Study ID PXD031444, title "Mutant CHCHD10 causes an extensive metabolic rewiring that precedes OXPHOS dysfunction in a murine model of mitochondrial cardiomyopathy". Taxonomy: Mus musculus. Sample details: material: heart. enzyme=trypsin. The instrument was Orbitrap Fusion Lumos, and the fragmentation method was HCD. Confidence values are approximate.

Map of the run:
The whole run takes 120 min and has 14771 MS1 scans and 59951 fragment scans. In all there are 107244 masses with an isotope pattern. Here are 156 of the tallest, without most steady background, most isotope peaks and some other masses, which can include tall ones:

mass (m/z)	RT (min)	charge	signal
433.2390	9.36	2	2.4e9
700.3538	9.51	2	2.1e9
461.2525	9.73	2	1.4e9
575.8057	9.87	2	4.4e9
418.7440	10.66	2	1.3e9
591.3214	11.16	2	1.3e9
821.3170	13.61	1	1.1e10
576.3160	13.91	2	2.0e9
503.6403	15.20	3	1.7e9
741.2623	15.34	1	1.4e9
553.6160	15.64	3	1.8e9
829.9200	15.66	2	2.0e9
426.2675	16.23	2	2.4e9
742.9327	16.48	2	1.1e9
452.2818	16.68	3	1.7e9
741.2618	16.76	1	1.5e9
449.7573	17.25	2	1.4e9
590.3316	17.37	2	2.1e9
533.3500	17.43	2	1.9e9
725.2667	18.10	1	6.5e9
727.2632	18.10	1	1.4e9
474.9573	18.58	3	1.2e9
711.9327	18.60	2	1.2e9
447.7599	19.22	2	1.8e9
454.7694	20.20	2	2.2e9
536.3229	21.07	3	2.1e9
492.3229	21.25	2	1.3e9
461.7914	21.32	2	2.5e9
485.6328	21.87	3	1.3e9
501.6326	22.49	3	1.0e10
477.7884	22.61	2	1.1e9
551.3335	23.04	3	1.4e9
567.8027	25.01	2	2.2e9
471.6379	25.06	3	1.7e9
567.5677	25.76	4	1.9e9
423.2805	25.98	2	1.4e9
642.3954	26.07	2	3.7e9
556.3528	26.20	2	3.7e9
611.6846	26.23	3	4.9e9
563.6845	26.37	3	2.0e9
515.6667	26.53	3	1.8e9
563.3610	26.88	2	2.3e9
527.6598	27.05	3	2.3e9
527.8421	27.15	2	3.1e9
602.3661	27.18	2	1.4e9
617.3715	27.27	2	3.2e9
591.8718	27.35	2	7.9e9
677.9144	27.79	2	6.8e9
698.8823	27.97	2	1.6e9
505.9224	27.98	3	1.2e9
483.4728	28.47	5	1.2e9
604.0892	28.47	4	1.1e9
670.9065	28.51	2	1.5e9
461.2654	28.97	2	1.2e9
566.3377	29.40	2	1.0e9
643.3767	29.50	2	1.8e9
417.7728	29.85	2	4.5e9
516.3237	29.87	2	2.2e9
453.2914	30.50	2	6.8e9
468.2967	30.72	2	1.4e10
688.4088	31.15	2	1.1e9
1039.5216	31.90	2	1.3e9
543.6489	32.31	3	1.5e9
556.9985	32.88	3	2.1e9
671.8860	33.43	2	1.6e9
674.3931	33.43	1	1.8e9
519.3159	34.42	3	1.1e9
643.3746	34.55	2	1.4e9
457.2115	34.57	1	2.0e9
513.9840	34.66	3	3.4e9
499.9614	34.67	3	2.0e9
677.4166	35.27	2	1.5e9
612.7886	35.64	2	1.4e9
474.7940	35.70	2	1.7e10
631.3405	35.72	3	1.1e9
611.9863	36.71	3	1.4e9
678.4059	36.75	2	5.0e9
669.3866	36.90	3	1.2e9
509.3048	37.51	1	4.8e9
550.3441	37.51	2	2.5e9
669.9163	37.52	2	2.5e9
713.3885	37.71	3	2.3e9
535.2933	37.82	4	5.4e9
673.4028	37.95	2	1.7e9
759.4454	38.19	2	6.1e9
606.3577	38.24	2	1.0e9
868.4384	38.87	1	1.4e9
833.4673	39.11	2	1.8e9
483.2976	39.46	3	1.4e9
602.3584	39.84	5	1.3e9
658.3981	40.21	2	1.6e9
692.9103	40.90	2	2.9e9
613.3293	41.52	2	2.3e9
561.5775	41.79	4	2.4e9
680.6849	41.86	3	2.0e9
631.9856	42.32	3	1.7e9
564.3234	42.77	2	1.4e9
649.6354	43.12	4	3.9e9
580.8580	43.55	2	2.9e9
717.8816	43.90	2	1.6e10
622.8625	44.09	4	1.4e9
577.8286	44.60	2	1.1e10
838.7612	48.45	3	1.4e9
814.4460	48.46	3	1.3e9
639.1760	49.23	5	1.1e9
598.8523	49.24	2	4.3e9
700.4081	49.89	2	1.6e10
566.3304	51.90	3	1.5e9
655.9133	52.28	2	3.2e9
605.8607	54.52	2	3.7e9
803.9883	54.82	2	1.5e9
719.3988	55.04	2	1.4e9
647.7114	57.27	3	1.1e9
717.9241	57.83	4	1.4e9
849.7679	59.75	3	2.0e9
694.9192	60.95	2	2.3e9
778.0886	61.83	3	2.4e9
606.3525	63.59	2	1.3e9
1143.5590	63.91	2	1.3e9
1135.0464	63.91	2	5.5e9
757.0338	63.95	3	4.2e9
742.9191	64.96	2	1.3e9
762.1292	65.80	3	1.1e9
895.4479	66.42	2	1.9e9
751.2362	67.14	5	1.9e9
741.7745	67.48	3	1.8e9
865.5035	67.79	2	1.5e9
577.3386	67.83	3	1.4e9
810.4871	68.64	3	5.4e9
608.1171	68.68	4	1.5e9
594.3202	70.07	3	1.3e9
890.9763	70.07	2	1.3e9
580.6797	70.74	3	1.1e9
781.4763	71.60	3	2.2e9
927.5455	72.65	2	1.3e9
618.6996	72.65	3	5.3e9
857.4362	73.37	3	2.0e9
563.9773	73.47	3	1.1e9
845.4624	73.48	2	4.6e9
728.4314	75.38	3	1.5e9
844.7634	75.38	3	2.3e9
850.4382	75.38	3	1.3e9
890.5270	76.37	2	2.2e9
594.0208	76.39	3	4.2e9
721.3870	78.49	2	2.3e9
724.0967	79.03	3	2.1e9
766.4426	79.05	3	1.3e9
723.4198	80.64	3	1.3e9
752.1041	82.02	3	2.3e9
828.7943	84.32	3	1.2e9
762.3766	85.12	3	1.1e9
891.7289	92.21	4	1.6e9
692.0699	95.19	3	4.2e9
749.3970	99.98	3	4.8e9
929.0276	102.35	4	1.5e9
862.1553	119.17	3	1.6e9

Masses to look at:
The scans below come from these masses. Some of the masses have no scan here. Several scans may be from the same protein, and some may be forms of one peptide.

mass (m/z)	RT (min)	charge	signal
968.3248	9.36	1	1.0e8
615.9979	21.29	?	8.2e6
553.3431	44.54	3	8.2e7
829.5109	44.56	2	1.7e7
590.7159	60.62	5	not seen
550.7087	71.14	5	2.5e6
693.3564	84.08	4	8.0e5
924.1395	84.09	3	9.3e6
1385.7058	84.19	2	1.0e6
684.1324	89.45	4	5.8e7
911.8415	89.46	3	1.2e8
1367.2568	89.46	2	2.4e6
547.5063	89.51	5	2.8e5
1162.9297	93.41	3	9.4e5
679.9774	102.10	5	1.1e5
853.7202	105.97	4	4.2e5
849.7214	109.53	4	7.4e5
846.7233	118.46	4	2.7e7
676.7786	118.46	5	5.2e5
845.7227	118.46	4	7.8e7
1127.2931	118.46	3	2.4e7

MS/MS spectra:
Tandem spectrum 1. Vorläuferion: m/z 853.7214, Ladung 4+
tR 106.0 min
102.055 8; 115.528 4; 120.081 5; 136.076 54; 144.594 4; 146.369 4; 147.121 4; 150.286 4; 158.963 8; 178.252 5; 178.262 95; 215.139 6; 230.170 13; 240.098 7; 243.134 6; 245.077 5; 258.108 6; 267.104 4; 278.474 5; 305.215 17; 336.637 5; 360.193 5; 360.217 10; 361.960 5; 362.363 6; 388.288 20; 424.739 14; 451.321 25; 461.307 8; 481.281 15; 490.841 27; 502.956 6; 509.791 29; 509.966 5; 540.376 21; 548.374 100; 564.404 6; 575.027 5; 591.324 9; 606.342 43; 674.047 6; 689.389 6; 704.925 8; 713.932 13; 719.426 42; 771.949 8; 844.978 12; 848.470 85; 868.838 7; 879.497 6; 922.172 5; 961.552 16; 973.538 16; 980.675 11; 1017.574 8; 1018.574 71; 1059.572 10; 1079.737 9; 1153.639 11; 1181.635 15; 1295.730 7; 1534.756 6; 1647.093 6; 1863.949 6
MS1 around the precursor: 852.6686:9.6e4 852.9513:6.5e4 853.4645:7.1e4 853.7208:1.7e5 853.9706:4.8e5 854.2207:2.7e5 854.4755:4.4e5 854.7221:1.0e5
Explained peaks: 451.321 -> y1 +K(tmtpro); 548.374 -> y2 +P; 980.675 -> y3 +K(tmtpro); 490.841 -> y3^2; 1079.737 -> y4 +V; 540.376 -> y4^2; 713.932 -> y6^2 +EW(diox); 844.978 -> y8^2 +FD; 973.538 -> y10^2 +EQ; 1059.572 -> y12^2 +TA; 606.342 -> b3 +(tmtpro)-ETA; 719.426 -> b4 +I; 848.470 -> b5 +E; 961.552 -> b6 +L; 1018.574 -> b7 +G; 1181.635 -> b8 +Y; 704.925 -> y6-H2O^2; 1153.639 -> a8; 215.139 -> internal LT; 240.098 -> internal EQ-H2O; 243.134 -> internal IE; 245.077 -> internal DE; 258.108 -> internal EQ; 102.055 -> imm. E; 120.081 -> imm. F; 136.076 -> imm. Y; 305.215 -> whole tag
Best match: (tmtpro)-ETAIELGYLTAEQFDEW(diox)VK(tmtpro)PK(tmtpro)
Conf.: 85%

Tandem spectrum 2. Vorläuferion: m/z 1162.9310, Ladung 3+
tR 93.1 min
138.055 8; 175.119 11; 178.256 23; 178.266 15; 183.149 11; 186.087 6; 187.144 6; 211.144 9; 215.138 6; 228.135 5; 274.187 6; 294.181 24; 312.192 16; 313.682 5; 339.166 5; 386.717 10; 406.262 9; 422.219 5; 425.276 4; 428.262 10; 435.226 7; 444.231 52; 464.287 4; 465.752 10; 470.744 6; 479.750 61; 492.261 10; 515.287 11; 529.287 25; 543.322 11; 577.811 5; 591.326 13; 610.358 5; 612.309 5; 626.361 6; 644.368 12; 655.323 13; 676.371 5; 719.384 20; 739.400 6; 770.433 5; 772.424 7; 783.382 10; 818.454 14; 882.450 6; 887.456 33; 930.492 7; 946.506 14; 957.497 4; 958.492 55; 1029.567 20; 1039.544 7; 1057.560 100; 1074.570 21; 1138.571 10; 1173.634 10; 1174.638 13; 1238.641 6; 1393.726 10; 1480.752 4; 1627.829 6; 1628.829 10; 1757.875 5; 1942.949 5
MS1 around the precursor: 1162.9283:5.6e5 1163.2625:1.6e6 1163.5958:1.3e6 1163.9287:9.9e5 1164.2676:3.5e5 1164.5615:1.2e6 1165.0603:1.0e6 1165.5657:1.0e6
Explained peaks: 175.119 -> y1 +R; 274.187 -> y2 +V; 492.261 -> y4 +AM(ox); 655.323 -> y5 +Y; 783.382 -> y6 +Q; 882.450 -> y7 +V; 1138.571 -> y9 +QQ; 406.262 -> b1 +(tmtpro)-T; 543.322 -> b2 +H; 644.368 -> b3 +T; 772.424 -> b4 +Q; 386.717 -> b4^2; 887.456 -> b5 +D; 444.231 -> b5^2; 958.492 -> b6 +A; 479.750 -> b6^2; 1057.560 -> b7 +V; 529.287 -> b7^2; 577.811 -> b8^2 +P; 428.262 -> y4-CH4SO; 591.326 -> y5-CH4SO; 719.384 -> y6-CH4SO; 818.454 -> y7-CH4SO; 946.506 -> y8-CH4SO; 1074.570 -> y9-CH4SO; 1173.634 -> y10-CH4SO; 1393.726 -> y12-CH4SO; 1480.752 -> y13-CH4SO; 1627.829 -> y14-CH4SO; 626.361 -> b3-H2O; 313.682 -> b3-H2O^2; 435.226 -> b5-H2O^2; 470.744 -> b6-H2O^2; 1039.544 -> b7-H2O; 930.492 -> a6; 1029.567 -> a7; 183.149 -> internal PL-CO; 186.087 -> internal GQ; 187.144 -> internal LT-CO; 211.144 -> internal PL; 215.138 -> internal LT; 228.135 -> internal VQ; 294.181 -> internal PLT-H2O; 312.192 -> internal PLT; 425.276 -> internal PLTL; 610.358 -> internal PLTLGQ; 1174.638 -> y10-CH4SO iso1; 1628.829 -> y14-CH4SO iso1
Best match: (tmtpro)-THTQDAVPLTLGQEFSGYVQQVQYAM(ox)VR
Conf.: 99%

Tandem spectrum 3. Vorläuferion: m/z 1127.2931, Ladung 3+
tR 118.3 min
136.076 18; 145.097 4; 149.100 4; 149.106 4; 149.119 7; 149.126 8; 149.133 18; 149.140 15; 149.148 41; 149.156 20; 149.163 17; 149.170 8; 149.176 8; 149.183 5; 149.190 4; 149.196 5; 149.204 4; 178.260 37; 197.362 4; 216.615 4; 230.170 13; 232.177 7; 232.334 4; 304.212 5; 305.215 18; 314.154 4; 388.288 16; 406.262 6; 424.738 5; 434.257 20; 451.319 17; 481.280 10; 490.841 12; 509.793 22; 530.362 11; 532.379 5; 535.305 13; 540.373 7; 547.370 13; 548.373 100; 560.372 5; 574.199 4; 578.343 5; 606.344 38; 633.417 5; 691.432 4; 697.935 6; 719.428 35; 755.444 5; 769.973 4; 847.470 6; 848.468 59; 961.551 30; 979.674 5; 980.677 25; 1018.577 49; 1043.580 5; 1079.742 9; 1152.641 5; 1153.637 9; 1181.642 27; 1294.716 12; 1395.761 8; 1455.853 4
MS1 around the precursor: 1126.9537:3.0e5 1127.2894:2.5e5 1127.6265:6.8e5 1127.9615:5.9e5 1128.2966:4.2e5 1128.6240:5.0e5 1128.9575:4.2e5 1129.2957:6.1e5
Against scan 1, the neutral mass is about 32.00 Da lighter. Shared peaks include that scan's b7, b8, y1, y2, y3, y3^2, y4 and y4^2. Shifted by that mass, divided by the ion's charge: that scan's y6^2 to 697.935, y12^2 to 1043.580.
Explained peaks: 451.319 -> y1 +K(tmtpro); 548.373 -> y2 +P; 980.677 -> y3 +K(tmtpro); 490.841 -> y3^2; 1079.742 -> y4 +V; 540.373 -> y4^2; 633.417 -> y5^2 +W; 697.935 -> y6^2 +E; 755.444 -> y7^2 +D; 1043.580 -> y12^2; 434.257 -> b1 +(tmtpro)-E; 535.305 -> b2 +T; 606.344 -> b3 +A; 719.428 -> b4 +I; 848.468 -> b5 +E; 961.551 -> b6 +L; 1018.577 -> b7 +G; 1181.642 -> b8 +Y; 1294.716 -> b9 +L; 1395.761 -> b10 +T; 530.362 -> y2-H2O; 406.262 -> a1; 578.343 -> a3; 691.432 -> a4; 1153.637 -> a8; 532.379 -> internal VK(tmtpro); 136.076 -> imm. Y; 305.215 -> whole tag
Best match: (tmtpro)-ETAIELGYLTAEQFDEWVK(tmtpro)PK(tmtpro)
Conf.: 99%

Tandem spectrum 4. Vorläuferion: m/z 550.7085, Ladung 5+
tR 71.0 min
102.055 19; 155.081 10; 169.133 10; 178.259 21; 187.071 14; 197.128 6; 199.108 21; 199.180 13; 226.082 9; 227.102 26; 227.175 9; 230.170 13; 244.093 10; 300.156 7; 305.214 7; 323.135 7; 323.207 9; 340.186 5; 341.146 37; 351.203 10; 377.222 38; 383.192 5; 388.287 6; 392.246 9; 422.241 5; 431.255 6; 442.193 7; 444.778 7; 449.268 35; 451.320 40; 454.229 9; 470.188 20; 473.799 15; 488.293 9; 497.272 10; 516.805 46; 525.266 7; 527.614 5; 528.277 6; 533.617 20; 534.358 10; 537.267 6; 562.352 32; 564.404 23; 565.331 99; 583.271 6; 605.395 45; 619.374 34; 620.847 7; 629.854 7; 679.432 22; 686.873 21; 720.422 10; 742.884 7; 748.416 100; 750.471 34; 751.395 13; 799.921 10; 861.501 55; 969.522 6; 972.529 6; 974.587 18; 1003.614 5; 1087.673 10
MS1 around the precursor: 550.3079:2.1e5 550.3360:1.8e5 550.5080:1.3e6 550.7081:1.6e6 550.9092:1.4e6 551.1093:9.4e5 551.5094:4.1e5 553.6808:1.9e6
Explained peaks: 451.320 -> y1 +K(tmtpro); 605.395 -> y3 +PG; 392.246 -> b1 +(tmtpro)-S; 449.268 -> b2 +G; 562.352 -> b3 +L; 619.374 -> b4 +G; 748.416 -> b5 +E; 861.501 -> b6 +L; 974.587 -> b7 +I; 1087.673 -> b8 +L; 431.255 -> b2-H2O; 534.358 -> a3; 720.422 -> a5; 300.156 -> internal LGE; 323.135 -> internal PEN-H2O; 340.186 -> internal LPE; 341.146 -> internal PEN; 454.229 -> internal LPEN; 470.188 -> internal PENE; 102.055 -> imm. E; 305.214 -> whole tag
Best match: (tmtpro)-SGLGELILPENEPGSSIM(ox)PGK(tmtpro)
Conf.: 90%

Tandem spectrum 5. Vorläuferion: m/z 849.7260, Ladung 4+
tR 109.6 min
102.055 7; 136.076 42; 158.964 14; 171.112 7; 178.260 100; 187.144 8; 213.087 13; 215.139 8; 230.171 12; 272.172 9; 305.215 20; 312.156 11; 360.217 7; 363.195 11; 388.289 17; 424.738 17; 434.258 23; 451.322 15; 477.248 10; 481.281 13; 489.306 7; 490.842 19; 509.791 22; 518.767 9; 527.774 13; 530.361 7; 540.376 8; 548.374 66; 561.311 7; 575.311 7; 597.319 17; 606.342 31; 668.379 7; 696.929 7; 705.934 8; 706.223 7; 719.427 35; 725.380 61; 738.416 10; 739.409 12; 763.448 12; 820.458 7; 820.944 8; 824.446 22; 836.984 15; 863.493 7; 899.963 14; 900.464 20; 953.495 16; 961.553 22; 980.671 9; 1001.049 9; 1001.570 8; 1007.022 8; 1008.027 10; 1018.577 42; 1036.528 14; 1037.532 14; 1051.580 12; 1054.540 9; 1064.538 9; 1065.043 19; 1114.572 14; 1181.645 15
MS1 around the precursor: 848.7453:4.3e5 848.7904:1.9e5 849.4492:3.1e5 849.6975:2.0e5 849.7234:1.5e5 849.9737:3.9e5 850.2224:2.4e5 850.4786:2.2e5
Explained peaks: 451.322 -> y1 +K(tmtpro); 548.374 -> y2 +P; 980.671 -> y3 +K(tmtpro); 490.842 -> y3^2; 540.376 -> y4^2 +V; 705.934 -> y6^2 +EW(ox); 763.448 -> y7^2 +D; 836.984 -> y8^2 +F; 1001.049 -> y11^2 +AEQ; 1051.580 -> y12^2 +T; 434.258 -> b1 +(tmtpro)-E; 606.342 -> b3 +TA; 719.427 -> b4 +I; 961.553 -> b6 +EL; 1018.577 -> b7 +G; 1181.645 -> b8 +Y; 530.361 -> y2-H2O; 696.929 -> y6-H2O^2; 863.493 -> internal EW(ox)VK(tmtpro); 102.055 -> imm. E; 136.076 -> imm. Y; 305.215 -> whole tag
Best match: (tmtpro)-ETAIELGYLTAEQFDEW(ox)VK(tmtpro)PK(tmtpro)
Conf.: 40%

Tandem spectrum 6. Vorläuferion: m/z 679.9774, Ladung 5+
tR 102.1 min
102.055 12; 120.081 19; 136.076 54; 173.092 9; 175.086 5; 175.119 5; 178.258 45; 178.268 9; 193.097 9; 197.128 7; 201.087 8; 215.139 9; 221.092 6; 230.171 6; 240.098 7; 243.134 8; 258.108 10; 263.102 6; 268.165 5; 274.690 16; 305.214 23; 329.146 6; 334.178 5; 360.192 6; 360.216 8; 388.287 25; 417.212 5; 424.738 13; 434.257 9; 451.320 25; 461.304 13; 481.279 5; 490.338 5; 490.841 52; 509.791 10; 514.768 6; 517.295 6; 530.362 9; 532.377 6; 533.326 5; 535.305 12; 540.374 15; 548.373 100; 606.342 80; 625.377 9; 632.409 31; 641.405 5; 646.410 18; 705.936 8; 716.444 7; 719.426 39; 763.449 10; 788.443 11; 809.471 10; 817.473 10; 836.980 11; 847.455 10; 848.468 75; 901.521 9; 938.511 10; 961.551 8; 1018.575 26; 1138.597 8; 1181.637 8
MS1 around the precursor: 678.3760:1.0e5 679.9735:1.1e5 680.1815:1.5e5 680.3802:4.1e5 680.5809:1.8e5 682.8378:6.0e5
Compared with scan 3, the neutral mass is about 15.99 Da heavier. Shared peaks include scan 3's b5, b6, b7, b8, y1, y2, y3^2 and y4^2. Shifted by that mass, divided by the ion's charge: that scan's y6^2 to 705.936, y7^2 to 763.449.
Explained peaks: 451.320 -> y1 +K(tmtpro); 548.373 -> y2 +P; 274.690 -> y2^2; 490.841 -> y3^2 +K(tmtpro); 540.374 -> y4^2 +V; 705.936 -> y6^2 +EW(ox); 763.449 -> y7^2 +D; 836.980 -> y8^2 +F; 434.257 -> b1 +(tmtpro)-E; 535.305 -> b2 +T; 606.342 -> b3 +A; 719.426 -> b4 +I; 848.468 -> b5 +E; 961.551 -> b6 +L; 1018.575 -> b7 +G; 1181.637 -> b8 +Y; 530.362 -> y2-H2O; 517.295 -> b2-H2O; 173.092 -> internal TA; 193.097 -> internal GY-CO; 197.128 -> internal LT-H2O; 201.087 -> internal AE; 215.139 -> internal LT; 221.092 -> internal GY; 240.098 -> internal EQ-H2O; 243.134 -> internal IE; 258.108 -> internal EQ; 263.102 -> internal FD; 329.146 -> internal AEQ; 334.178 -> internal LGY; 532.377 -> internal VK(tmtpro); 102.055 -> imm. E; 120.081 -> imm. F; 136.076 -> imm. Y; 305.214 -> whole tag
Best match: (tmtpro)-ETAIELGYLTAEQFDEW(ox)VK(tmtpro)PK(tmtpro)
Conf.: 75%

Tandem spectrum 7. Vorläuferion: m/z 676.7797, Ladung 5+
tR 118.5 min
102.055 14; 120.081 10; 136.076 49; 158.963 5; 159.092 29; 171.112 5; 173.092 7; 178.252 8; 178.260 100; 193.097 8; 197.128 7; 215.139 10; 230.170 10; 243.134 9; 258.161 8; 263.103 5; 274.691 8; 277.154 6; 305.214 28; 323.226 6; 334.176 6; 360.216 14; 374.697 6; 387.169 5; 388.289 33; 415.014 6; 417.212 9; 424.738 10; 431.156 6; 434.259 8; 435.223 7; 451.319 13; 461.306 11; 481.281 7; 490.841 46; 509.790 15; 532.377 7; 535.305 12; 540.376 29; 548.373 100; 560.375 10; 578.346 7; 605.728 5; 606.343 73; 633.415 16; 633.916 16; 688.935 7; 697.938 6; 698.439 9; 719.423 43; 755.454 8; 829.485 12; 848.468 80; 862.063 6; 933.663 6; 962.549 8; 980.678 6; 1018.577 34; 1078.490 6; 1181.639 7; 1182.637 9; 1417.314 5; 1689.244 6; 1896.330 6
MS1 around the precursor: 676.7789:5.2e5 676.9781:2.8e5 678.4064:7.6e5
The same neutral mass as scan 3, at another charge and at about the same time. The peaks in common include scan 3's y1, y2, y3, y3^2, y4^2, y5^2, y6^2 and y7^2.
Explained peaks: 451.319 -> y1 +K(tmtpro); 548.373 -> y2 +P; 274.691 -> y2^2; 980.678 -> y3 +K(tmtpro); 490.841 -> y3^2; 540.376 -> y4^2 +V; 633.415 -> y5^2 +W; 697.938 -> y6^2 +E; 755.454 -> y7^2 +D; 434.259 -> b1 +(tmtpro)-E; 535.305 -> b2 +T; 606.343 -> b3 +A; 719.423 -> b4 +I; 848.468 -> b5 +E; 1018.577 -> b7 +LG; 1181.639 -> b8 +Y; 688.935 -> y6-H2O^2; 578.346 -> a3; 171.112 -> internal LG; 173.092 -> internal TA; 197.128 -> internal LT-H2O; 215.139 -> internal LT; 243.134 -> internal IE; 263.103 -> internal FD; 277.154 -> internal YL; 334.176 -> internal LGY; 431.156 -> internal DEW; 435.223 -> internal GYLT; 532.377 -> internal VK(tmtpro); 102.055 -> imm. E; 120.081 -> imm. F; 136.076 -> imm. Y; 159.092 -> imm. W; 305.214 -> whole tag; 633.916 -> y5^2 iso1; 698.439 -> y6^2 iso1; 1182.637 -> b8 iso1
Best match: (tmtpro)-ETAIELGYLTAEQFDEWVK(tmtpro)PK(tmtpro)
Conf.: 99%

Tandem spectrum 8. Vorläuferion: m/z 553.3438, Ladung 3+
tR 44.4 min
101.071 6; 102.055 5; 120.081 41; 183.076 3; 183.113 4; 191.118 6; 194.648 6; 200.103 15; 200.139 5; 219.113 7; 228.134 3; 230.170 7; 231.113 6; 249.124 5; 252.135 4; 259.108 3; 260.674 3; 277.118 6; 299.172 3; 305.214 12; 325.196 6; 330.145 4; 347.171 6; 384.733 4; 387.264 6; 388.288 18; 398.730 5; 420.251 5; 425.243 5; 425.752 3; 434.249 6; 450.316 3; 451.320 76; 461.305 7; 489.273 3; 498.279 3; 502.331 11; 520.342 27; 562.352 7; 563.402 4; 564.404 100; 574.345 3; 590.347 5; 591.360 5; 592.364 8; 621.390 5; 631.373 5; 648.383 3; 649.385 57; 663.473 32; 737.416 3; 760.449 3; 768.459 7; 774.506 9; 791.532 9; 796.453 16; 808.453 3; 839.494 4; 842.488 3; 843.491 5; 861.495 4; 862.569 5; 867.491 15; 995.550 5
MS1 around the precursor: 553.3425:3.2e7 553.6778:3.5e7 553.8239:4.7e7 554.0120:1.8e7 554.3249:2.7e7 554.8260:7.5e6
Explained peaks: 451.320 -> y1 +K(tmtpro); 564.404 -> y2 +I; 663.473 -> y3 +V; 791.532 -> y4 +Q; 862.569 -> y5 +A; 520.342 -> b2 +SK(tmtpro); 260.674 -> b2^2; 649.385 -> b3 +E; 325.196 -> b3^2; 796.453 -> b4 +F; 398.730 -> b4^2; 867.491 -> b5 +A; 434.249 -> b5^2; 995.550 -> b6 +Q; 498.279 -> b6^2; 774.506 -> y4-NH3; 502.331 -> b2-H2O; 631.373 -> b3-H2O; 425.243 -> b5-H2O^2; 489.273 -> b6-H2O^2; 621.390 -> a3; 768.459 -> a4; 839.494 -> a5; 191.118 -> internal FA-CO; 200.103 -> internal AQ; 200.139 -> internal QV-CO; 219.113 -> internal FA; 228.134 -> internal QV; 249.124 -> internal EF-CO; 259.108 -> internal EF-H2O; 277.118 -> internal EF; 299.172 -> internal AQV; 347.171 -> internal FAQ; 562.352 -> internal K(tmtpro)E; 101.071 -> imm. Q; 102.055 -> imm. E; 120.081 -> imm. F; 305.214 -> whole tag
Best match: SK(tmtpro)EFAQVIK(tmtpro)
Conf.: 99%

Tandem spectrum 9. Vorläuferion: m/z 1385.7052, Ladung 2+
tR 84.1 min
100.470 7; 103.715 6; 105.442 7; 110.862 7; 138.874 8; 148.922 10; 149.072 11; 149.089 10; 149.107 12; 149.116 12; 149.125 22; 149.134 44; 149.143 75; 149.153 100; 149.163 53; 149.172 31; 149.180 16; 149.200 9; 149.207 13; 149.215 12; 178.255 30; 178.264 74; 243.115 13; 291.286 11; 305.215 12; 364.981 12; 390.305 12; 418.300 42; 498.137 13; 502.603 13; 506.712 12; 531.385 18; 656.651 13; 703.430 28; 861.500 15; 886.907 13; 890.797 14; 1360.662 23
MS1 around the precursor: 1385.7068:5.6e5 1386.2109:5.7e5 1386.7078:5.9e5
Explained peaks: 1360.662 -> y12; 418.300 -> b1 +(tmtpro)-L; 531.385 -> b2 +L; 703.430 -> b4 +GD; 861.500 -> b6 +AS; 390.305 -> a1; 305.215 -> whole tag
Best match: (tmtpro)-LLGDASVSFTDNC(cam)VVGIQANTER
Conf.: 60%

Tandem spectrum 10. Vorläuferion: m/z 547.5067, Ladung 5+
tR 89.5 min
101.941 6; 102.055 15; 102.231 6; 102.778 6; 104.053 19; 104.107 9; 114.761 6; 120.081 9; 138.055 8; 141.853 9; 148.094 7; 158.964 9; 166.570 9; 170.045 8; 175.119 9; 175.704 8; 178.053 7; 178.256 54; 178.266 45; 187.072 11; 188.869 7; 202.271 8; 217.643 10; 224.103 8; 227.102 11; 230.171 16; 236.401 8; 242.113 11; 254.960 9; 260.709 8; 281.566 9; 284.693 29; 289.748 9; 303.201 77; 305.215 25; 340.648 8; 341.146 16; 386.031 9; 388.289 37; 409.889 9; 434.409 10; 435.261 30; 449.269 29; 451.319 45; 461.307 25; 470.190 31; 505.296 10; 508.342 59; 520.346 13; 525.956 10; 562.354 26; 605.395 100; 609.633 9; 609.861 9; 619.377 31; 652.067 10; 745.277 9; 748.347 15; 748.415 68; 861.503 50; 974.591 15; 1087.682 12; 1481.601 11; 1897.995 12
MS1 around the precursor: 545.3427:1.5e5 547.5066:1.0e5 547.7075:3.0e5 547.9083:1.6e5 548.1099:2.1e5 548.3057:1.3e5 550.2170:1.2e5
Against scan 4, the neutral mass is about 16.01 Da lighter. The peaks in common include scan 4's b3, b4, b5, b6, b7, b8, y1 and y3.
Explained peaks: 451.319 -> y1 +K(tmtpro); 508.342 -> y2 +G; 605.395 -> y3 +P; 303.201 -> y3^2; 449.269 -> b2 +(tmtpro)-SG; 562.354 -> b3 +L; 619.377 -> b4 +G; 748.415 -> b5 +E; 861.503 -> b6 +L; 974.591 -> b7 +I; 1087.682 -> b8 +L; 187.072 -> internal GE; 224.103 -> internal PGS-H2O; 227.102 -> internal PE; 242.113 -> internal PGS; 341.146 -> internal PEN; 470.190 -> internal PENE; 102.055 -> imm. E; 104.053 -> imm. M; 305.215 -> whole tag
Best match: (tmtpro)-SGLGELILPENEPGSSIMPGK(tmtpro)
Conf.: 99%

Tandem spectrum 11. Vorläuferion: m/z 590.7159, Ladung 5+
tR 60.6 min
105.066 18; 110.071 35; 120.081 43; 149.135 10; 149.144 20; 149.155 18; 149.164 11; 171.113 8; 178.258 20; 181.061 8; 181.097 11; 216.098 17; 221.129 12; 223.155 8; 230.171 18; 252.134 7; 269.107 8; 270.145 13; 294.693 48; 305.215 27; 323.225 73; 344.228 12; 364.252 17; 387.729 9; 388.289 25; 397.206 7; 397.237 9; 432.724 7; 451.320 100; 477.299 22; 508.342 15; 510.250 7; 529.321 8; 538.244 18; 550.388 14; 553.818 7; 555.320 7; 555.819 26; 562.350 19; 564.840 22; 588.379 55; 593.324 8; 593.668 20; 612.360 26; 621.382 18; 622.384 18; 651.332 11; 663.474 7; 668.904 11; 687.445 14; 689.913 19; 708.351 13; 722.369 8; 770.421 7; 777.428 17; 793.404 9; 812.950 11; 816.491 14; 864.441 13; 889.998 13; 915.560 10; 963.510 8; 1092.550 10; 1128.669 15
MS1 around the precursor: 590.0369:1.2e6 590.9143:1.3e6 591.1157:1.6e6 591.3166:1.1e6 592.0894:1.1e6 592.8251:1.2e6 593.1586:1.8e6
Explained peaks: 451.320 -> y1 +K(tmtpro); 588.379 -> y2 +H; 294.693 -> y2^2; 687.445 -> y3 +V; 344.228 -> y3^2; 816.491 -> y4 +E; 915.560 -> y5 +V; 529.321 -> y7^2 +AA; 1128.669 -> y8 +A; 564.840 -> y8^2; 621.382 -> y9^2 +I; 689.913 -> y10^2 +H; 889.998 -> y14^2; 593.668 -> y14^3; 364.252 -> a1; 171.113 -> internal AV; 216.098 -> internal QS; 252.134 -> internal PTA-H2O; 269.107 -> internal MH; 270.145 -> internal PTA; 538.244 -> internal PTAMH; 651.332 -> internal PTAMHI; 110.071 -> imm. H; 120.081 -> imm. F; 305.215 -> whole tag
Best match: (tmtpro)-SQSSNDTFPTAMHIAAAVEVHK(tmtpro)
Conf.: 90%

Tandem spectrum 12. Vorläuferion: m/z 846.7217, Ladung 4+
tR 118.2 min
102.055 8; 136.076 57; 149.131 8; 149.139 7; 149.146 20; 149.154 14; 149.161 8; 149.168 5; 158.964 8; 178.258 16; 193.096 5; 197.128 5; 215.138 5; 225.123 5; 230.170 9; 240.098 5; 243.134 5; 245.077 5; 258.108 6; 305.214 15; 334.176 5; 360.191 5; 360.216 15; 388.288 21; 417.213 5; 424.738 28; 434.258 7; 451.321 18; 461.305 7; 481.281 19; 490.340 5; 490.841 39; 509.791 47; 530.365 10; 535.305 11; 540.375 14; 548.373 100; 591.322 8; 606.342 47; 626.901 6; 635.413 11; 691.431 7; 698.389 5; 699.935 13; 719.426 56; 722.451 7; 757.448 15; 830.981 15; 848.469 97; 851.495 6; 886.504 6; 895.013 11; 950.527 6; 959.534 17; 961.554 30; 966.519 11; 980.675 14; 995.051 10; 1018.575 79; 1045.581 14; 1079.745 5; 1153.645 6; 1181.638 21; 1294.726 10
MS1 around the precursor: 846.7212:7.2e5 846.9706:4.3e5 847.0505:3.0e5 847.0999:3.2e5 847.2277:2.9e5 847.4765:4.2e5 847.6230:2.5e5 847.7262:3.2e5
Compared with scan 7, this peptide measures about 4.00 Da heavier. Recurring here: scan 7's b5, b7, b8, y1, y2, y3, y3^2 and y4^2. Shifted by that mass, divided by the ion's charge: scan 7's y5^2 to 635.413, y6^2 to 699.935, y7^2 to 757.448.
Explained peaks: 451.321 -> y1 +K(tmtpro); 548.373 -> y2 +P; 980.675 -> y3 +K(tmtpro); 490.841 -> y3^2; 1079.745 -> y4 +V; 540.375 -> y4^2; 635.413 -> y5^2 +W(kyn); 699.935 -> y6^2 +E; 757.448 -> y7^2 +D; 830.981 -> y8^2 +F; 895.013 -> y9^2 +Q; 959.534 -> y10^2 +E; 995.051 -> y11^2 +A; 1045.581 -> y12^2 +T; 950.527 -> y19^3; 434.258 -> b1 +(tmtpro)-E; 535.305 -> b2 +T; 606.342 -> b3 +A; 719.426 -> b4 +I; 848.469 -> b5 +E; 961.554 -> b6 +L; 1018.575 -> b7 +G; 1181.638 -> b8 +Y; 1294.726 -> b9 +L; 530.365 -> y2-H2O; 626.901 -> y5-NH3^2; 886.504 -> y9-NH3^2; 691.431 -> a4; 1153.645 -> a8; 197.128 -> internal LT-H2O; 215.138 -> internal LT; 225.123 -> internal IE-H2O; 240.098 -> internal EQ-H2O; 243.134 -> internal IE; 245.077 -> internal DE; 258.108 -> internal EQ; 334.176 -> internal LGY; 722.451 -> internal W(kyn)VK(tmtpro); 851.495 -> internal EW(kyn)VK(tmtpro); 102.055 -> imm. E; 136.076 -> imm. Y; 305.214 -> whole tag
Best match: (tmtpro)-ETAIELGYLTAEQFDEW(kyn)VK(tmtpro)PK(tmtpro)
Conf.: 90%

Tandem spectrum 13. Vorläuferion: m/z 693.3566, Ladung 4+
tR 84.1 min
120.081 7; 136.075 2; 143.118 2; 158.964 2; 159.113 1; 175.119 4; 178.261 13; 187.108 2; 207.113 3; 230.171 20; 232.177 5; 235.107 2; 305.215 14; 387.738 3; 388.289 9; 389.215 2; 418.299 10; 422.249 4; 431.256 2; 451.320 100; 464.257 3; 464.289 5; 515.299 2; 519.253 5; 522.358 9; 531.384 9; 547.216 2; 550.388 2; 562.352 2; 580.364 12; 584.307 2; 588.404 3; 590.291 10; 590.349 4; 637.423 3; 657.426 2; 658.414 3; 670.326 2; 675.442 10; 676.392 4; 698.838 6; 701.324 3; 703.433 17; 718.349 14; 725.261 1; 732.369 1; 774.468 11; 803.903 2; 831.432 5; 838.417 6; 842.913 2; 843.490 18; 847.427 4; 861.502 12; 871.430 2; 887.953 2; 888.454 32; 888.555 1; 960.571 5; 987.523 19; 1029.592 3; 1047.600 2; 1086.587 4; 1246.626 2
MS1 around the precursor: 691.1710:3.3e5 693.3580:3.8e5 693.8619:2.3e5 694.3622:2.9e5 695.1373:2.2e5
Explained peaks: 175.119 -> y1 +R; 519.253 -> y4 +NTE; 590.291 -> y5 +A; 718.349 -> y6 +Q; 831.432 -> y7 +I; 888.454 -> y8 +G; 987.523 -> y9 +V; 1086.587 -> y10 +V; 1246.626 -> y11 +C(cam); 418.299 -> b1 +(tmtpro)-L; 531.384 -> b2 +L; 588.404 -> b3 +G; 703.433 -> b4 +D; 774.468 -> b5 +A; 861.502 -> b6 +S; 960.571 -> b7 +V; 1047.600 -> b8 +S; 701.324 -> y6-NH3; 871.430 -> y8-NH3; 843.490 -> b6-H2O; 1029.592 -> b8-H2O; 159.113 -> internal SV-CO; 187.108 -> internal SV; 207.113 -> internal SF-CO; 235.107 -> internal SF; 120.081 -> imm. F; 305.215 -> whole tag
Best match: (tmtpro)-LLGDASVSFTDNC(cam)VVGIQANTER
Conf.: 99%

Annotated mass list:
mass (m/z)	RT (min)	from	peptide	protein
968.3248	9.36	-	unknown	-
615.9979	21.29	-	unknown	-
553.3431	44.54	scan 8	SK(tmtpro)EFAQVIK(tmtpro)	Fh
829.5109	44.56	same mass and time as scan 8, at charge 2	SK(tmtpro)EFAQVIK(tmtpro)	Fh
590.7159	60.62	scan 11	(tmtpro)-SQSSNDTFPTAMHIAAAVEVHK(tmtpro)	Fh
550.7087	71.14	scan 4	(tmtpro)-SGLGELILPENEPGSSIM(ox)PGK(tmtpro)	Fh
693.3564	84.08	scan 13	(tmtpro)-LLGDASVSFTDNC(cam)VVGIQANTER	Fh
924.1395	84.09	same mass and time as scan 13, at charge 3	(tmtpro)-LLGDASVSFTDNC(cam)VVGIQANTER	Fh
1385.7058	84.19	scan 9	(tmtpro)-LLGDASVSFTDNC(cam)VVGIQANTER (uncertain)	Fh, if the peptide is right
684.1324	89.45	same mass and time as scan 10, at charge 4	(tmtpro)-SGLGELILPENEPGSSIMPGK(tmtpro)	Fh
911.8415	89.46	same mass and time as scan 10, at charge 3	(tmtpro)-SGLGELILPENEPGSSIMPGK(tmtpro)	Fh
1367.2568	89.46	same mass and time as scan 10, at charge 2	(tmtpro)-SGLGELILPENEPGSSIMPGK(tmtpro)	Fh
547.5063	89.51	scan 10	(tmtpro)-SGLGELILPENEPGSSIMPGK(tmtpro)	Fh
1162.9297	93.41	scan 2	(tmtpro)-THTQDAVPLTLGQEFSGYVQQVQYAM(ox)VR	Fh
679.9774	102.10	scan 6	(tmtpro)-ETAIELGYLTAEQFDEW(ox)VK(tmtpro)PK(tmtpro) (uncertain)	Fh, if the peptide is right
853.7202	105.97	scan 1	(tmtpro)-ETAIELGYLTAEQFDEW(diox)VK(tmtpro)PK(tmtpro)	Fh
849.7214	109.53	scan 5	(tmtpro)-ETAIELGYLTAEQFDEW(ox)VK(tmtpro)PK(tmtpro) (only a guess)	Fh, if the peptide is right
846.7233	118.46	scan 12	(tmtpro)-ETAIELGYLTAEQFDEW(kyn)VK(tmtpro)PK(tmtpro)	Fh
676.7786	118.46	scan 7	(tmtpro)-ETAIELGYLTAEQFDEWVK(tmtpro)PK(tmtpro)	Fh
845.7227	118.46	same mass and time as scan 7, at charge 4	(tmtpro)-ETAIELGYLTAEQFDEWVK(tmtpro)PK(tmtpro)	Fh
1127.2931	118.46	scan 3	(tmtpro)-ETAIELGYLTAEQFDEWVK(tmtpro)PK(tmtpro)	Fh

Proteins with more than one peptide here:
- Scans 1, 2, 3, 4, 7, 8, 10, 11, 12 and 13: 6 peptides of Fumarate hydratase, mitochondrial (Fh, P97807). These scans cover residues 181-202, 219-227, 231-258, 348-368, 419-441 and 481-501 of its 507 residues. Scans 5, 6 and 9 may belong here too.